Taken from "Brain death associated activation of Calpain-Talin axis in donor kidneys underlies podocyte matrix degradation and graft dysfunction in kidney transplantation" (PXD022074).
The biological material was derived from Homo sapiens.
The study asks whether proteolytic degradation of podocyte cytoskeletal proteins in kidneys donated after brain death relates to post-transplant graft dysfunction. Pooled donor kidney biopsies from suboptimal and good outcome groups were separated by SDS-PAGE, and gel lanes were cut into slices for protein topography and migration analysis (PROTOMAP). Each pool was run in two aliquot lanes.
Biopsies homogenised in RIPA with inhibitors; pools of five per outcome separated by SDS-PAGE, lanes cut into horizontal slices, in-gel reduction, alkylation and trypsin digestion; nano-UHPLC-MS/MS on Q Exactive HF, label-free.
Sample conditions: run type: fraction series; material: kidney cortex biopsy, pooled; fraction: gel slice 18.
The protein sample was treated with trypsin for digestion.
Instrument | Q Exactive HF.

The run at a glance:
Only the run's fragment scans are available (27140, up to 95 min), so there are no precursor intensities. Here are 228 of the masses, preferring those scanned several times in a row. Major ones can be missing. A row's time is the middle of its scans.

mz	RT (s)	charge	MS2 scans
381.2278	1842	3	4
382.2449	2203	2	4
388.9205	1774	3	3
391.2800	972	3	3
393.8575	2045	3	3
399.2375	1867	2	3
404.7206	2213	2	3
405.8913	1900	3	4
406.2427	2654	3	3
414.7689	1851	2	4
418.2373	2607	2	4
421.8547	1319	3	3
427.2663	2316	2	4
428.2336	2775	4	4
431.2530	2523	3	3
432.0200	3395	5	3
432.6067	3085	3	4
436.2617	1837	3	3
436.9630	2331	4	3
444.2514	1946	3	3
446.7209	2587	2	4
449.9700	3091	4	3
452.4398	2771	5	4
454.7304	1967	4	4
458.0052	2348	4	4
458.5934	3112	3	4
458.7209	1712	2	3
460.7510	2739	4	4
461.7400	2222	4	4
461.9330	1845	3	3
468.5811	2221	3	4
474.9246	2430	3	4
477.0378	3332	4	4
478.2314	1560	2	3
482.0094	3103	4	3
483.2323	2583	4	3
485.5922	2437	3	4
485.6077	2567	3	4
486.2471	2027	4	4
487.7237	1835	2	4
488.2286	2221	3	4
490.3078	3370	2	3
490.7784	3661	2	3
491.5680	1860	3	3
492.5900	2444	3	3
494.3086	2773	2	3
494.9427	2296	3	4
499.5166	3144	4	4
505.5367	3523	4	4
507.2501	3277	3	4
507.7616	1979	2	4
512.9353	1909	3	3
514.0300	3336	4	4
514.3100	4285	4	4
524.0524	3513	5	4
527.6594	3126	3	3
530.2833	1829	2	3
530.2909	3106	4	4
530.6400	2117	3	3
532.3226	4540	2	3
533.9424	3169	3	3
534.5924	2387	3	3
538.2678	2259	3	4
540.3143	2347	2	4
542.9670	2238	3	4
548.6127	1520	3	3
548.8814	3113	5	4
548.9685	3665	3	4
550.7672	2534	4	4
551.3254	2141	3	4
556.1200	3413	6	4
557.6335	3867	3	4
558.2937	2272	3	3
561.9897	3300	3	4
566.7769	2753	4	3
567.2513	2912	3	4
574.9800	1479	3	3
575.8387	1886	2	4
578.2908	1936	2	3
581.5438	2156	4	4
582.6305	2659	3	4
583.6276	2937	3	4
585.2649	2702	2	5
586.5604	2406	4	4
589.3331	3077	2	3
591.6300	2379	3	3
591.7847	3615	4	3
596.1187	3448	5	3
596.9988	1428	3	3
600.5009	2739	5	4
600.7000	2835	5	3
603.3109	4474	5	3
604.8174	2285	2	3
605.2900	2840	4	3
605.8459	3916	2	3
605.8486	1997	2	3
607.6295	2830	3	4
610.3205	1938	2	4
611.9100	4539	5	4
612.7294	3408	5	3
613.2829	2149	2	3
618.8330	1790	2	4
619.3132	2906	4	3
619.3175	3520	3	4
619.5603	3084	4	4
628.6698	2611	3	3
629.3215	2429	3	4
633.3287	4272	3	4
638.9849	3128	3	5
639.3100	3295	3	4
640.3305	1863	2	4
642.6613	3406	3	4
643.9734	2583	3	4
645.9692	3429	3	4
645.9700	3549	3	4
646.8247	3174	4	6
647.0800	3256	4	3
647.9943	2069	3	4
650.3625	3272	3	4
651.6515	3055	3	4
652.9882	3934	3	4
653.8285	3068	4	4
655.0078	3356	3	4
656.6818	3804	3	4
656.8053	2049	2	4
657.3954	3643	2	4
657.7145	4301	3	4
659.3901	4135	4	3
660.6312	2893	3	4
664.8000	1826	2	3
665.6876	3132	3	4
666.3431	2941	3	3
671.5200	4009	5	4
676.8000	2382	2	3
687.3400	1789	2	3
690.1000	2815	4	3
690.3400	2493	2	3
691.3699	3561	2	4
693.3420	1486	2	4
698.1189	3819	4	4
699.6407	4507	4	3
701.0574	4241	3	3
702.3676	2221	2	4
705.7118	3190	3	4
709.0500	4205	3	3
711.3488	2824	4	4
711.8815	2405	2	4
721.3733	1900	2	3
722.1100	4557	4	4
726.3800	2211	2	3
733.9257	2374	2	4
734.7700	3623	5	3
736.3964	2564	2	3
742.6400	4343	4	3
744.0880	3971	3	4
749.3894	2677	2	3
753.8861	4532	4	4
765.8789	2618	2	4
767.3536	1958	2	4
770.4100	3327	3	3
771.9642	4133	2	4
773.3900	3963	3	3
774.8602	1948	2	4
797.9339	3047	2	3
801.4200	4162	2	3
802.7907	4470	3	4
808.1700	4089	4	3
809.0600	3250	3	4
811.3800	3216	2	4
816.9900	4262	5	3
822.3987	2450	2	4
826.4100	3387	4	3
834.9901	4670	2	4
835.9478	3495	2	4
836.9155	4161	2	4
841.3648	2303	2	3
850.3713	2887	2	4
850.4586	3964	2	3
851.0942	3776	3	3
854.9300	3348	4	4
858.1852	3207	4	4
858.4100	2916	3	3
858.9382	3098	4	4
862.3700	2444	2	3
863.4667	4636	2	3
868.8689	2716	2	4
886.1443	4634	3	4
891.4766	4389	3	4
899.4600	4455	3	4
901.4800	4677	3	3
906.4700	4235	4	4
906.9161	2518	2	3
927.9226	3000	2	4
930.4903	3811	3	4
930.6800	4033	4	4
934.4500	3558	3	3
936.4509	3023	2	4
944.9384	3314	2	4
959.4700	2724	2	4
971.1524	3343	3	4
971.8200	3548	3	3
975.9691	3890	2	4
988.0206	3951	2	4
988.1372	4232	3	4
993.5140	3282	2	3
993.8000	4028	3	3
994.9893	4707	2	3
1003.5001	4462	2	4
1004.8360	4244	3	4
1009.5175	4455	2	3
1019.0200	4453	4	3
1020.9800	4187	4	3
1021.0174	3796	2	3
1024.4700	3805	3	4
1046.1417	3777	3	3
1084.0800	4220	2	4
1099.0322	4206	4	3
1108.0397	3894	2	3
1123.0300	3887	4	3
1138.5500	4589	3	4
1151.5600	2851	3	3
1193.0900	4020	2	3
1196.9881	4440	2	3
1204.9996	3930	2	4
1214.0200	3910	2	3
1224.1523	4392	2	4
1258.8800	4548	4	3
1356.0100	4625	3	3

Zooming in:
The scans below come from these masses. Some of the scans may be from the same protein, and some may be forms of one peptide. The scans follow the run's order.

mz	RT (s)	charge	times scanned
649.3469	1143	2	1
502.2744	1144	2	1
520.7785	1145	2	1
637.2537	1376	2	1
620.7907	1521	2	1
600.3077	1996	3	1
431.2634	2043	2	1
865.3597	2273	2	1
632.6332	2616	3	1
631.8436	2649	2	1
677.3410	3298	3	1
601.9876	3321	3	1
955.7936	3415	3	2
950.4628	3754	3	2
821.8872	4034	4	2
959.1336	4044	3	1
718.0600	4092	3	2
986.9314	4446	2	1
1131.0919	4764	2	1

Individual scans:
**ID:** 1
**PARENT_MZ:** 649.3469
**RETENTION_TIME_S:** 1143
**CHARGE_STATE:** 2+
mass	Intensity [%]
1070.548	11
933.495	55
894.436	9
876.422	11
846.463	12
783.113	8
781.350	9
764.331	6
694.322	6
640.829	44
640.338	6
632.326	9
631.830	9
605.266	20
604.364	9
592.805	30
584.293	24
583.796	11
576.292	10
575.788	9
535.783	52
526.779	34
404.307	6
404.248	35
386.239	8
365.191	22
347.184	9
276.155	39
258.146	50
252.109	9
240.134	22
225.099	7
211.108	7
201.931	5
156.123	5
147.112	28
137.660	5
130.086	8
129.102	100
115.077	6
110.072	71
Labelled peaks:
m/z 147.11: y(1) +K
m/z 276.16: y(2) +E
m/z 404.25: y(3) +K
m/z 604.36: y(5) +SI
m/z 846.46: y(7) +NQ
m/z 933.50: y(8) +S
m/z 1070.55: y(9) +H
m/z 535.78: y(9)++
m/z 592.81: y(10)++ +N
m/z 365.19: b(3) +INH
m/z 694.32: b(6) +SNQ
m/z 781.35: b(7) +S
m/z 894.44: b(8) +I
m/z 576.29: b(10)++ +KE
m/z 129.10: y(1)-H2O
m/z 130.09: y(1)-NH3
m/z 258.15: y(2)-H2O
m/z 386.24: y(3)-H2O
m/z 526.78: y(9)-H2O++
m/z 583.80: y(10)-H2O++
m/z 584.29: y(10)-NH3++
m/z 211.11: b(2)-NH3
m/z 347.18: b(3)-H2O
m/z 764.33: b(7)-NH3
m/z 876.42: b(8)-H2O
m/z 640.34: precursor-H2O++
m/z 640.83: precursor-NH3++
m/z 225.10: internal HS
m/z 252.11: internal NH
m/z 110.07: immonium H
What it could be: {"INHSNQSIKEK": "firm"}

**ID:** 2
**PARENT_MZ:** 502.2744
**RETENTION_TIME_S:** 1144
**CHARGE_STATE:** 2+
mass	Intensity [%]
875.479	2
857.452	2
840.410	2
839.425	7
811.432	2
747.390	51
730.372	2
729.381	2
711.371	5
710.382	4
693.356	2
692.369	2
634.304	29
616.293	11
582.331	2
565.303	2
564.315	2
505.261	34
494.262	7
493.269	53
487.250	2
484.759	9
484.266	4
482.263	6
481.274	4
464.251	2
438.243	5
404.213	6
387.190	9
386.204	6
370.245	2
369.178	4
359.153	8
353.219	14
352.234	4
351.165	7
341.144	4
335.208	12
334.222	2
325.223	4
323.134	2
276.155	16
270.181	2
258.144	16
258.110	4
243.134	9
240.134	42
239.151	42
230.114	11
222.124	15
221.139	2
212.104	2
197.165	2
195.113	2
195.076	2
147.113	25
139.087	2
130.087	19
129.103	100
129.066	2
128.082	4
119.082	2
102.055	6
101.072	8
Labelled peaks:
m/z 147.11: y(1) +K
m/z 276.16: y(2) +E
m/z 404.21: y(3) +Q
m/z 505.26: y(4) +T
m/z 634.30: y(5) +E
m/z 747.39: y(6) +L
m/z 875.48: y(7) +K
m/z 438.24: y(7)++
m/z 370.25: b(3) +QKL
m/z 129.10: y(1)-H2O
m/z 130.09: y(1)-NH3
m/z 258.14: y(2)-H2O
m/z 386.20: y(3)-H2O
m/z 387.19: y(3)-NH3
m/z 487.25: y(4)-H2O
m/z 616.29: y(5)-H2O
m/z 729.38: y(6)-H2O
m/z 239.15: b(2)-H2O
m/z 240.13: b(2)-NH3
m/z 352.23: b(3)-H2O
m/z 353.22: b(3)-NH3
m/z 481.27: b(4)-H2O
m/z 482.26: b(4)-NH3
m/z 582.33: b(5)-H2O
m/z 710.38: b(6)-H2O
m/z 711.37: b(6)-NH3
m/z 839.43: b(7)-H2O
m/z 840.41: b(7)-NH3
m/z 101.07: a(1)
m/z 493.27: precursor-H2O++
m/z 212.10: internal TQ-H2O
m/z 230.11: internal TQ
m/z 243.13: internal LE
m/z 258.11: internal QE
m/z 341.14: internal ETQ-H2O
m/z 359.15: internal ETQ
m/z 102.06: immonium E
What it could be: {"QKLETQEK": "firm"}

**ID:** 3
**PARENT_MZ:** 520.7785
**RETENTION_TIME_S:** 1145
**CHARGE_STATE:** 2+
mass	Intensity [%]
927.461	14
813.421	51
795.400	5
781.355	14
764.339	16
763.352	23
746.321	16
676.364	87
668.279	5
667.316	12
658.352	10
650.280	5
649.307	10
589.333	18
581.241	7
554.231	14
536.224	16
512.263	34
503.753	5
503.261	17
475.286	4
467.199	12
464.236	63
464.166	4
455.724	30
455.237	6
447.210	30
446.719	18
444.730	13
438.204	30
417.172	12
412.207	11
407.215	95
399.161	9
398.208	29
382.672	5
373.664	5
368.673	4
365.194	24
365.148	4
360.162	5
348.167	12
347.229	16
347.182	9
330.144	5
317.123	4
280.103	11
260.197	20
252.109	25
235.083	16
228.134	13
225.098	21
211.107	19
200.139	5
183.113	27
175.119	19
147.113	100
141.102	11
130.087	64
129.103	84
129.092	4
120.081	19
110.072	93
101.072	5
Against scan 1, the neutral mass is about 257.14 Da lighter. The peaks in common include scan 1's b(3), b(7) and y(1). Shifted by that mass, divided by the ion's charge: that scan's y(5) to 347.23 (y(3) here), y(7) to 589.33 (y(5) here), y(8) to 676.36 (y(6) here), y(9) to 813.42 (y(7) here), y(9)++ to 407.22 (y(7)++ here).
Labelled peaks:
m/z 147.11: y(1) +K
m/z 260.20: y(2) +I
m/z 347.23: y(3) +S
m/z 475.29: y(4) +Q
m/z 589.33: y(5) +N
m/z 676.36: y(6) +S
m/z 813.42: y(7) +H
m/z 407.22: y(7)++
m/z 927.46: y(8) +N
m/z 464.24: y(8)++
m/z 228.13: b(2) +IN
m/z 365.19: b(3) +H
m/z 781.36: b(7)
m/z 129.10: y(1)-H2O
m/z 130.09: y(1)-NH3
m/z 658.35: y(6)-H2O
m/z 398.21: y(7)-H2O++
m/z 455.72: y(8)-NH3++
m/z 211.11: b(2)-NH3
m/z 347.18: b(3)-H2O
m/z 348.17: b(3)-NH3
m/z 763.35: b(7)-H2O
m/z 764.34: b(7)-NH3
m/z 382.67: b(7)-NH3++
m/z 200.14: a(2)
m/z 512.26: precursor-NH3++
m/z 225.10: internal HS
m/z 252.11: internal NH
m/z 417.17: internal SNQS
m/z 467.20: internal HSNQ
m/z 101.07: immonium Q
m/z 110.07: immonium H
What it could be: {"INHSNQSIK": "firm"}

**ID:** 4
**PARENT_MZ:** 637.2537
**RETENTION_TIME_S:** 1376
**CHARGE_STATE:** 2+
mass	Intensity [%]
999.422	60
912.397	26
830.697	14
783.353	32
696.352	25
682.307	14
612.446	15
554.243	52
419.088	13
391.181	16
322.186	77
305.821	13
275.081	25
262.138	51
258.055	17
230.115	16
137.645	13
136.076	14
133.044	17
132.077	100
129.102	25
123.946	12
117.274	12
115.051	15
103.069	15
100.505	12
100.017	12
Labelled peaks:
m/z 262.14: y(2) +S(fo)K
m/z 391.18: y(3) +E
m/z 554.24: y(4) +Y
m/z 682.31: y(5) +Q
m/z 783.35: y(6) +T
m/z 912.40: y(7) +E
m/z 999.42: y(8) +S
m/z 275.08: b(2) +NC(cam)
m/z 129.10: y(1)-H2O
m/z 258.06: b(2)-NH3
m/z 230.12: internal TQ
m/z 133.04: immonium C(cam)
m/z 136.08: immonium Y
What it could be: {"NC(cam)SETQYES(fo)K": "good"}

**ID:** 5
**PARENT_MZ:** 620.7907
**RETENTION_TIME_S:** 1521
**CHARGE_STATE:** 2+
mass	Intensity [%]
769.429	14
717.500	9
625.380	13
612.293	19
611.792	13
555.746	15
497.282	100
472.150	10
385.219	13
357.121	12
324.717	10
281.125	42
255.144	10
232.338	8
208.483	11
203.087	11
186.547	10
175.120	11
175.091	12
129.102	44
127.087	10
Labelled peaks:
m/z 175.12: y(1) +R
m/z 497.28: y(5)
m/z 625.38: y(6) +K
m/z 769.43: y(8) +GS
m/z 385.22: y(8)++
m/z 357.12: b(4)
m/z 472.15: b(5) +D
m/z 255.14: y(2)-NH3
m/z 611.79: precursor-H2O++
m/z 612.29: precursor-H2O++ iso1
What it could be: {"(pyro)-QGGMDGSKPAGPR": "good"}

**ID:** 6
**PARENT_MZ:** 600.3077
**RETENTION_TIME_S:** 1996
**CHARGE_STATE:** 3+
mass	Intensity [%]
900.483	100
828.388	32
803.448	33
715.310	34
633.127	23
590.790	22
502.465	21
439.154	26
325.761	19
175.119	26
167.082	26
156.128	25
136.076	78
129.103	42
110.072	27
Labelled peaks:
m/z 175.12: y(1) +R
m/z 803.45: y(7)
m/z 900.48: y(8) +P
m/z 439.15: b(4)
m/z 715.31: b(6) +IY
m/z 828.39: b(7) +I
m/z 110.07: immonium H
m/z 136.08: immonium Y
What it could be: {"HGDEIYIAPSGVQKER": "good"}

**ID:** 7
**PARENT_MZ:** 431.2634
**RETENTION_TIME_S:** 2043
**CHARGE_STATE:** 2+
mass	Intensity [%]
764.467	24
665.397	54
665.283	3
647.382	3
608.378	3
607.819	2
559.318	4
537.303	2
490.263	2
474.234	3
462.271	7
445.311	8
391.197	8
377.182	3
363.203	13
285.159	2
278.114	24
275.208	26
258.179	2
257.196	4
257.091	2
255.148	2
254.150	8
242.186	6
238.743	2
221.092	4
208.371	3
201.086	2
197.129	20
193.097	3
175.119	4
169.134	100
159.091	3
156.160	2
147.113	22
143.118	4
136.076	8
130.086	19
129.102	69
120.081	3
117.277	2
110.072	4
Labelled peaks:
m/z 147.11: y(1) +K
m/z 275.21: y(2) +K
m/z 445.31: y(4) +GI
m/z 608.38: y(5) +Y
m/z 665.40: y(6) +G
m/z 764.47: y(7) +V
m/z 197.13: b(2) +PV
m/z 254.15: b(3) +G
m/z 474.23: b(5) +YG
m/z 129.10: y(1)-H2O
m/z 130.09: y(1)-NH3
m/z 257.20: y(2)-H2O
m/z 258.18: y(2)-NH3
m/z 169.13: a(2)
m/z 193.10: internal GY-CO
m/z 221.09: internal GY
m/z 242.19: internal IK
m/z 278.11: internal GYG
m/z 377.18: internal VGYG
m/z 391.20: internal GYGI
m/z 462.27: internal YGIK
m/z 136.08: immonium Y
What it could be: {"PVGYGIKK": "firm"}

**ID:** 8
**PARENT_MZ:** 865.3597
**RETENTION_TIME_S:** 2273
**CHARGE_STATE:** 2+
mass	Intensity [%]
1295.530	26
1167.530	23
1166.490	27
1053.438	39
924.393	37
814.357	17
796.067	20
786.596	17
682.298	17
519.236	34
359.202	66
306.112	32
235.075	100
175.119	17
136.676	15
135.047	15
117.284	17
Labelled peaks:
m/z 175.12: y(1) +R
m/z 359.20: y(3) +PS
m/z 519.24: y(4) +C(cam)
m/z 682.30: y(5) +Y
m/z 924.39: y(7) +NQ
m/z 1053.44: y(8) +E
m/z 235.08: b(2) +M(ox)S
m/z 306.11: b(3) +A
What it could be: {"M(ox)SAEELENQYC(cam)PSR": "firm"}

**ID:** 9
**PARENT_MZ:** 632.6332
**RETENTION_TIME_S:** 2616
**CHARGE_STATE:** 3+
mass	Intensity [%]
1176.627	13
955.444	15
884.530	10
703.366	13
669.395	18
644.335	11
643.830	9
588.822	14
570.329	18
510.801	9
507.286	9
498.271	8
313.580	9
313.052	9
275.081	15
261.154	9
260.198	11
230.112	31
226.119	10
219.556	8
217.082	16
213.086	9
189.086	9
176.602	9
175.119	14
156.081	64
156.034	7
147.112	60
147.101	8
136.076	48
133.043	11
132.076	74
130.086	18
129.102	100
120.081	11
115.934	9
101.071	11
Compared with scan 4, this peptide measures about 622.38 Da heavier. Shared peaks include that scan's b(2). Moved by the same mass: that scan's y(2) to 884.53 (y(7) here), y(4) to 1176.63 (y(9) here).
Labelled peaks:
m/z 147.11: y(1) +K
m/z 260.20: y(2) +L
m/z 570.33: y(4) +FY
m/z 669.40: y(5) +V
m/z 884.53: y(7) +SK
m/z 507.29: y(8)++ +E
m/z 1176.63: y(9) +Y
m/z 588.82: y(9)++
m/z 703.37: y(11)++ +TQ
m/z 275.08: b(2) +NC(cam)
m/z 129.10: y(1)-H2O
m/z 130.09: y(1)-NH3
m/z 643.83: y(10)-H2O++
m/z 644.34: y(10)-NH3++
m/z 101.07: immonium Q
m/z 120.08: immonium F
m/z 133.04: immonium C(cam)
m/z 136.08: immonium Y
What it could be: {"NC(cam)SETQYESKVFYLK": "firm"}

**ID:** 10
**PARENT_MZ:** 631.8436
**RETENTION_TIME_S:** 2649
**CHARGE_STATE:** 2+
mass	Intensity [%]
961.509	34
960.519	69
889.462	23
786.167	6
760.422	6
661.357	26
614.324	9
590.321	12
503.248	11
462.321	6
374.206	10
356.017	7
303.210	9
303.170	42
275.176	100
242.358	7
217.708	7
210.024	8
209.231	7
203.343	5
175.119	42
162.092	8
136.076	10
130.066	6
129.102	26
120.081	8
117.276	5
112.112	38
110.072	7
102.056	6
Labelled peaks:
m/z 175.12: y(1) +R
m/z 303.21: y(2) +K
m/z 590.32: y(5) +TGE
m/z 661.36: y(6) +A
m/z 760.42: y(7) +V
m/z 889.46: y(8) +E
m/z 960.52: y(9) +A
m/z 303.17: b(2) +(+26)-YL
m/z 374.21: b(3) +A
m/z 503.25: b(4) +E
m/z 162.09: a(1)
m/z 275.18: a(2)
m/z 102.06: immonium E
m/z 136.08: immonium Y
What it could be: {"(+26)-YLAEVATGEKR": "fair"}

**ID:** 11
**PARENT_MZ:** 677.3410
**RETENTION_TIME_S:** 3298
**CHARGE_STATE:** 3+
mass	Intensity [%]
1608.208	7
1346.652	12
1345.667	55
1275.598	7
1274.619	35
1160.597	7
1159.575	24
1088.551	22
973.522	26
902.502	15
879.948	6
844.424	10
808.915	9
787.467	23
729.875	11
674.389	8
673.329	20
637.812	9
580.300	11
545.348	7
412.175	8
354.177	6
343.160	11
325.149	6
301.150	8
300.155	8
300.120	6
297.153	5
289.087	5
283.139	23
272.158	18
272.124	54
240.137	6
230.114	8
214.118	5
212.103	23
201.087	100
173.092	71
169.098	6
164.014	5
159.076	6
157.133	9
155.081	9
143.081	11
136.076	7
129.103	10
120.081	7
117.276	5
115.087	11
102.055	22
Labelled peaks:
m/z 545.35: y(4)
m/z 674.39: y(5) +E
m/z 787.47: y(6) +L
m/z 902.50: y(7) +D
m/z 973.52: y(8) +A
m/z 1088.55: y(9) +D
m/z 1159.58: y(10) +A
m/z 580.30: y(10)++
m/z 1274.62: y(11) +D
m/z 637.81: y(11)++
m/z 1345.67: y(12) +A
m/z 673.33: y(12)++
m/z 729.88: y(13)++ +L
m/z 808.92: y(15)++ +SA
m/z 844.42: y(16)++ +A
m/z 879.95: y(17)++ +A
m/z 201.09: b(2) +AE
m/z 272.12: b(3) +A
m/z 343.16: b(4) +A
m/z 129.10: y(1)-H2O
m/z 325.15: b(4)-H2O
m/z 173.09: a(2)
m/z 115.09: internal AA-CO
m/z 143.08: internal AA
m/z 159.08: internal AS
m/z 212.10: internal AAS-H2O
m/z 214.12: internal AAA
m/z 230.11: internal AAS
m/z 272.16: internal SAL
m/z 300.16: internal LAD
m/z 301.15: internal AAAS
m/z 102.06: immonium E
What it could be: {"AEAAASALADADADLEERLK": "firm"}

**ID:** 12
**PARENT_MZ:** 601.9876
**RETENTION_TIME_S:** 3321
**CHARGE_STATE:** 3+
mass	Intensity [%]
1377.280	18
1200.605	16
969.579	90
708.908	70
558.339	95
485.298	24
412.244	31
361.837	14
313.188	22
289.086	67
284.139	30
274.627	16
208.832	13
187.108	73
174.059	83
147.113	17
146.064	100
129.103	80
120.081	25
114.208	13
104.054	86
Labelled peaks:
m/z 147.11: y(1) +K
m/z 558.34: y(4) +PWK
m/z 969.58: y(8)
m/z 485.30: y(8)++
m/z 708.91: y(13)++
m/z 174.06: b(1) +(ac)-M
m/z 289.09: b(2) +D
m/z 129.10: y(1)-H2O
m/z 146.06: a(1)
m/z 187.11: internal VS
m/z 284.14: internal PW
m/z 313.19: internal PSK
m/z 104.05: immonium M
m/z 120.08: immonium F
What it could be: {"(ac)-MDVSGVGFPSKVPWKK": "good"}

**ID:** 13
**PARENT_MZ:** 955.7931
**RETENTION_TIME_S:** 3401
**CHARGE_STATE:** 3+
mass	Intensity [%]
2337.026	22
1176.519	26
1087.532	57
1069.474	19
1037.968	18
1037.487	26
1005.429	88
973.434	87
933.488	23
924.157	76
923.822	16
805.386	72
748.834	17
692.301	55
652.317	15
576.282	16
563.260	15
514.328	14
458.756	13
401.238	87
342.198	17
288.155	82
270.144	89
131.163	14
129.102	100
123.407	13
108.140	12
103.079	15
Labelled peaks:
m/z 563.26: y(4)
m/z 692.30: y(5) +E
m/z 805.39: y(6) +L
m/z 933.49: y(7) +K
m/z 576.28: y(9)++ +M(ox)A
m/z 748.83: y(12)++ +ETD
m/z 1005.43: y(16)++
m/z 1069.47: y(17)++ +K
m/z 1176.52: y(19)++ +DV
m/z 288.16: b(3) +SSI
m/z 401.24: b(4) +L
m/z 514.33: b(5) +L
m/z 1087.53: b(19)++
m/z 973.43: y(16)-CH4SO++
m/z 270.14: b(3)-H2O
What it could be: {"SSILLDVKPWDDETDM(ox)AKLEEC(cam)VR": "good"}

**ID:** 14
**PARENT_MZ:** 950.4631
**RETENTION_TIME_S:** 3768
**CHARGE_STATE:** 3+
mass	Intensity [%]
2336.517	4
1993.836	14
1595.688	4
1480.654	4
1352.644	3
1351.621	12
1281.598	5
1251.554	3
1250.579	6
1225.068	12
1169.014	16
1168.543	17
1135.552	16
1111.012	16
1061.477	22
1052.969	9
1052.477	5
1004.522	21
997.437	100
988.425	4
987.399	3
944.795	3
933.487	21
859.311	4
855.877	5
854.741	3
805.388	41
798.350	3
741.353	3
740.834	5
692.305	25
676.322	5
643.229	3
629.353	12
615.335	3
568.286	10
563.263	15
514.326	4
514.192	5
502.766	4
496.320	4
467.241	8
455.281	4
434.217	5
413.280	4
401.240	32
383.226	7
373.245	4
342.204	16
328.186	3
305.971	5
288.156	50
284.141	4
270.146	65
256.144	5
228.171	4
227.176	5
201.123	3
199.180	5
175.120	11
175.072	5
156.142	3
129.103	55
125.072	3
Against scan 13, the neutral mass is about 15.99 Da lighter. Recurring here: scan 13's b(3), b(4), b(5), y(4), y(5), y(6) and y(7). Shifted by that mass, divided by the ion's charge: scan 13's y(9)++ to 568.29, y(12)++ to 740.83, y(16)++ to 997.44, y(17)++ to 1061.48, y(19)++ to 1168.54.
Labelled peaks:
m/z 175.12: y(1) +R
m/z 434.22: y(3) +C(cam)V
m/z 563.26: y(4) +E
m/z 692.31: y(5) +E
m/z 805.39: y(6) +L
m/z 933.49: y(7) +K
m/z 467.24: y(7)++
m/z 1004.52: y(8) +A
m/z 502.77: y(8)++
m/z 1135.55: y(9) +M
m/z 568.29: y(9)++
m/z 1250.58: y(10) +D
m/z 1351.62: y(11) +T
m/z 676.32: y(11)++
m/z 1480.65: y(12) +E
m/z 740.83: y(12)++
m/z 1595.69: y(13) +D
m/z 798.35: y(13)++
m/z 855.88: y(14)++ +D
m/z 1993.84: y(16) +PW
m/z 997.44: y(16)++
m/z 1061.48: y(17)++ +K
m/z 1111.01: y(18)++ +V
m/z 1168.54: y(19)++ +D
m/z 1225.07: y(20)++ +L
m/z 1281.60: y(21)++ +L
m/z 854.74: y(21)+++
m/z 175.07: b(2) +SS
m/z 288.16: b(3) +I
m/z 401.24: b(4) +L
m/z 514.33: b(5) +L
m/z 629.35: b(6) +D
m/z 988.43: y(16)-H2O++
m/z 1052.48: y(17)-H2O++
m/z 1052.97: y(17)-NH3++
m/z 270.15: b(3)-H2O
m/z 383.23: b(4)-H2O
m/z 496.32: b(5)-H2O
m/z 741.35: b(13)-NH3++
m/z 373.25: a(4)
m/z 944.80: precursor-NH3+++
m/z 199.18: internal IL-CO
m/z 201.12: internal SI
m/z 227.18: internal IL
m/z 228.17: internal VK
m/z 256.14: internal PW-CO
m/z 284.14: internal PW
m/z 328.19: internal LDV
m/z 342.20: internal LLD
m/z 514.19: internal PWDD
What it could be: {"SSILLDVKPWDDETDMAKLEEC(cam)VR": "firm"}

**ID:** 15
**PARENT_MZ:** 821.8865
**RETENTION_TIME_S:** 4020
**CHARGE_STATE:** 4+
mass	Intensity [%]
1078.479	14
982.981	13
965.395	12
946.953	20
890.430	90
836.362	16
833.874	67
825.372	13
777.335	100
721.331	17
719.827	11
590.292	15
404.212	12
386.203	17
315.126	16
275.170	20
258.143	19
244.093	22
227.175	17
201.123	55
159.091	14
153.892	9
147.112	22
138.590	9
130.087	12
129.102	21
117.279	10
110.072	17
Labelled peaks:
m/z 147.11: y(1) +K
m/z 275.17: y(2) +Q
m/z 404.21: y(3) +E
m/z 590.29: y(4) +W
m/z 721.33: y(5) +M
m/z 836.36: y(6) +D
m/z 965.40: y(7) +E
m/z 1078.48: y(8) +L
m/z 129.10: b(2)++ +KK
m/z 719.83: b(12)++
m/z 777.34: b(13)++ +D
m/z 833.87: b(14)++ +I
m/z 890.43: b(15)++ +L
m/z 946.95: b(16)++ +L
m/z 130.09: y(1)-NH3
m/z 258.14: y(2)-NH3
m/z 386.20: y(3)-H2O
m/z 825.37: b(14)-NH3++
m/z 227.18: internal IL
m/z 244.09: internal QD
m/z 315.13: internal AQD
m/z 110.07: immonium H
m/z 159.09: immonium W
What it could be: {"KKADLHDEEDEQDILLAQDLEDMWEQK": "firm"}

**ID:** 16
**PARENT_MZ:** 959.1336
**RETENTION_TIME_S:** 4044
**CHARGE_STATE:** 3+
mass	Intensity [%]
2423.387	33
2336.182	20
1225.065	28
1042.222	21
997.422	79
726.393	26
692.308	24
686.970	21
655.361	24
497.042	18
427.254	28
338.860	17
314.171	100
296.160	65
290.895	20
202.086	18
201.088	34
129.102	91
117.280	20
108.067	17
Labelled peaks:
m/z 692.31: y(5)
m/z 997.42: y(16)++
m/z 1225.07: y(20)++
m/z 201.09: b(2) +(+26)-SS
m/z 314.17: b(3) +I
m/z 427.25: b(4) +L
m/z 655.36: b(6) +LD
m/z 296.16: b(3)-H2O
What it could be: {"(+26)-SSILLDVKPWDDETDMAKLEEC(cam)VR": "tentative"}

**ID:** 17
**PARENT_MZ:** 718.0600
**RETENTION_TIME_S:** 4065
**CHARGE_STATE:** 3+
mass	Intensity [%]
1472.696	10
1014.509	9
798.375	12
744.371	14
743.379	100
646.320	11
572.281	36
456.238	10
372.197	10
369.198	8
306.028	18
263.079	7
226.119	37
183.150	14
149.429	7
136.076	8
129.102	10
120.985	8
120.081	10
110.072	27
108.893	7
Labelled peaks: nothing assigned
What it could be: no reliable match

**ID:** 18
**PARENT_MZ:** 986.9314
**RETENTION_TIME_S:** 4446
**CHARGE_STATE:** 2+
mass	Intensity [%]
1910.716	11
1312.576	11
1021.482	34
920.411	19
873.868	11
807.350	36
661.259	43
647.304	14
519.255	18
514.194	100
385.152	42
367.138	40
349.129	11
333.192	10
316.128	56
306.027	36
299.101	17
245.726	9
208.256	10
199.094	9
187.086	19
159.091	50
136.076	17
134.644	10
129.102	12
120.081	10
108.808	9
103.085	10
Labelled peaks:
m/z 333.19: y(2) +WK
m/z 519.26: y(4) +GE
m/z 647.30: y(5) +Q
m/z 807.35: y(6) +C(cam)
m/z 920.41: y(7) +L
m/z 1021.48: y(8) +T
m/z 1312.58: y(10) +YQ
m/z 385.15: b(3) +(pyro)-QSW
m/z 514.19: b(4) +E
m/z 661.26: b(5) +F
m/z 129.10: y(1)-H2O
m/z 367.14: b(3)-H2O
m/z 316.13: internal WE
m/z 120.08: immonium F
m/z 136.08: immonium Y
m/z 159.09: immonium W
What it could be: {"(pyro)-QSWEFYQTLC(cam)QGEWK": "firm"}

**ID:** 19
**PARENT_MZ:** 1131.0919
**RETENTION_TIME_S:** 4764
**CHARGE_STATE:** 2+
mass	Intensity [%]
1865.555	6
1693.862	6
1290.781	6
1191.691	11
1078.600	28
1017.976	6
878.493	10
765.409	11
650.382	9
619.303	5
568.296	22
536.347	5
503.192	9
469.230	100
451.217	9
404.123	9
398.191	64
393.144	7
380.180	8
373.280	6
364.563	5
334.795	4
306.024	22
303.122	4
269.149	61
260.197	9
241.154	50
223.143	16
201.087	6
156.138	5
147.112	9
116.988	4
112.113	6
Labelled peaks:
m/z 147.11: y(1) +K
m/z 260.20: y(2) +I
m/z 373.28: y(3) +L
m/z 536.35: y(4) +Y
m/z 650.38: y(5) +N
m/z 765.41: y(6) +D
m/z 878.49: y(7) +L
m/z 1078.60: y(9) +SL
m/z 1191.69: y(10) +L
m/z 1290.78: y(11) +V
m/z 1693.86: y(14) +C(cam)QD
m/z 269.15: b(2) +(+26)-EL
m/z 398.19: b(3) +E
m/z 469.23: b(4) +A
m/z 568.30: b(5) +V
m/z 380.18: b(3)-H2O
m/z 451.22: b(4)-H2O
m/z 241.15: a(2)
m/z 201.09: internal EA
m/z 404.12: internal C(cam)QD
m/z 503.19: internal VC(cam)QD
What it could be: {"(+26)-ELEAVC(cam)QDVLSLLDNYLIK": "good"}

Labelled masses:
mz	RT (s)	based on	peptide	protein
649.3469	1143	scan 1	INHSNQSIKEK	ARMC10
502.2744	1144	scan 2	QKLETQEK	CHMP2A
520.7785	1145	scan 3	INHSNQSIK	ARMC10
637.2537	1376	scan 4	NC(cam)SETQYES(fo)K	YWHAG
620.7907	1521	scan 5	(pyro)-QGGMDGSKPAGPR	ASB9
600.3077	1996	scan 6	HGDEIYIAPSGVQKER	APIP
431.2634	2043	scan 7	PVGYGIKK	EEF1B2
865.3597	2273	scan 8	M(ox)SAEELENQYC(cam)PSR	AFMID
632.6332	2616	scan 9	NC(cam)SETQYESKVFYLK	YWHAG
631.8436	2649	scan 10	(+26)-YLAEVATGEKR (uncertain)	YWHAG, if the peptide is right
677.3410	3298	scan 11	AEAAASALADADADLEERLK	CHMP2A
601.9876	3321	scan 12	(ac)-MDVSGVGFPSKVPWKK	AFMID
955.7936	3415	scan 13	SSILLDVKPWDDETDM(ox)AKLEEC(cam)VR	EEF1B2
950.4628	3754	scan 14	SSILLDVKPWDDETDMAKLEEC(cam)VR	EEF1B2
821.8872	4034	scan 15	KKADLHDEEDEQDILLAQDLEDMWEQK	MRPL46
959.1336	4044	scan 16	(+26)-SSILLDVKPWDDETDMAKLEEC(cam)VR (only a guess)	EEF1B2, if the peptide is right
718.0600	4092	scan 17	unassigned	-
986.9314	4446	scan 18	(pyro)-QSWEFYQTLC(cam)QGEWK	AFMID
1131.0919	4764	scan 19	(+26)-ELEAVC(cam)QDVLSLLDNYLIK	YWHAG

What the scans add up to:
- Scans 1 and 3: 2 peptides of Armadillo repeat-containing protein 10 (ARMC10, Q8N2F6). These scans cover residues 147-157 of its 343 residues.
- Scans 2 and 11: 2 peptides of Charged multivesicular body protein 2a (CHMP2A, O43633). These scans cover residues 34-41 and 198-217 of its 222 residues.
- Scans 4, 9 and 19: 3 peptides of 14-3-3 protein gamma (YWHAG, P61981). These scans cover residues 92-125 of its 247 residues. Scan 10 may belong here too.
- Scans 7, 13 and 14: 2 peptides of Elongation factor 1-beta (EEF1B2, P24534). These scans cover residues 140-163 and 179-186 of its 225 residues. Scan 16 may belong here too.
- Scans 8, 12 and 18: 3 peptides of Kynurenine formamidase (AFMID, Q63HM1). These scans cover residues 2-31 and 254-268 of its 303 residues.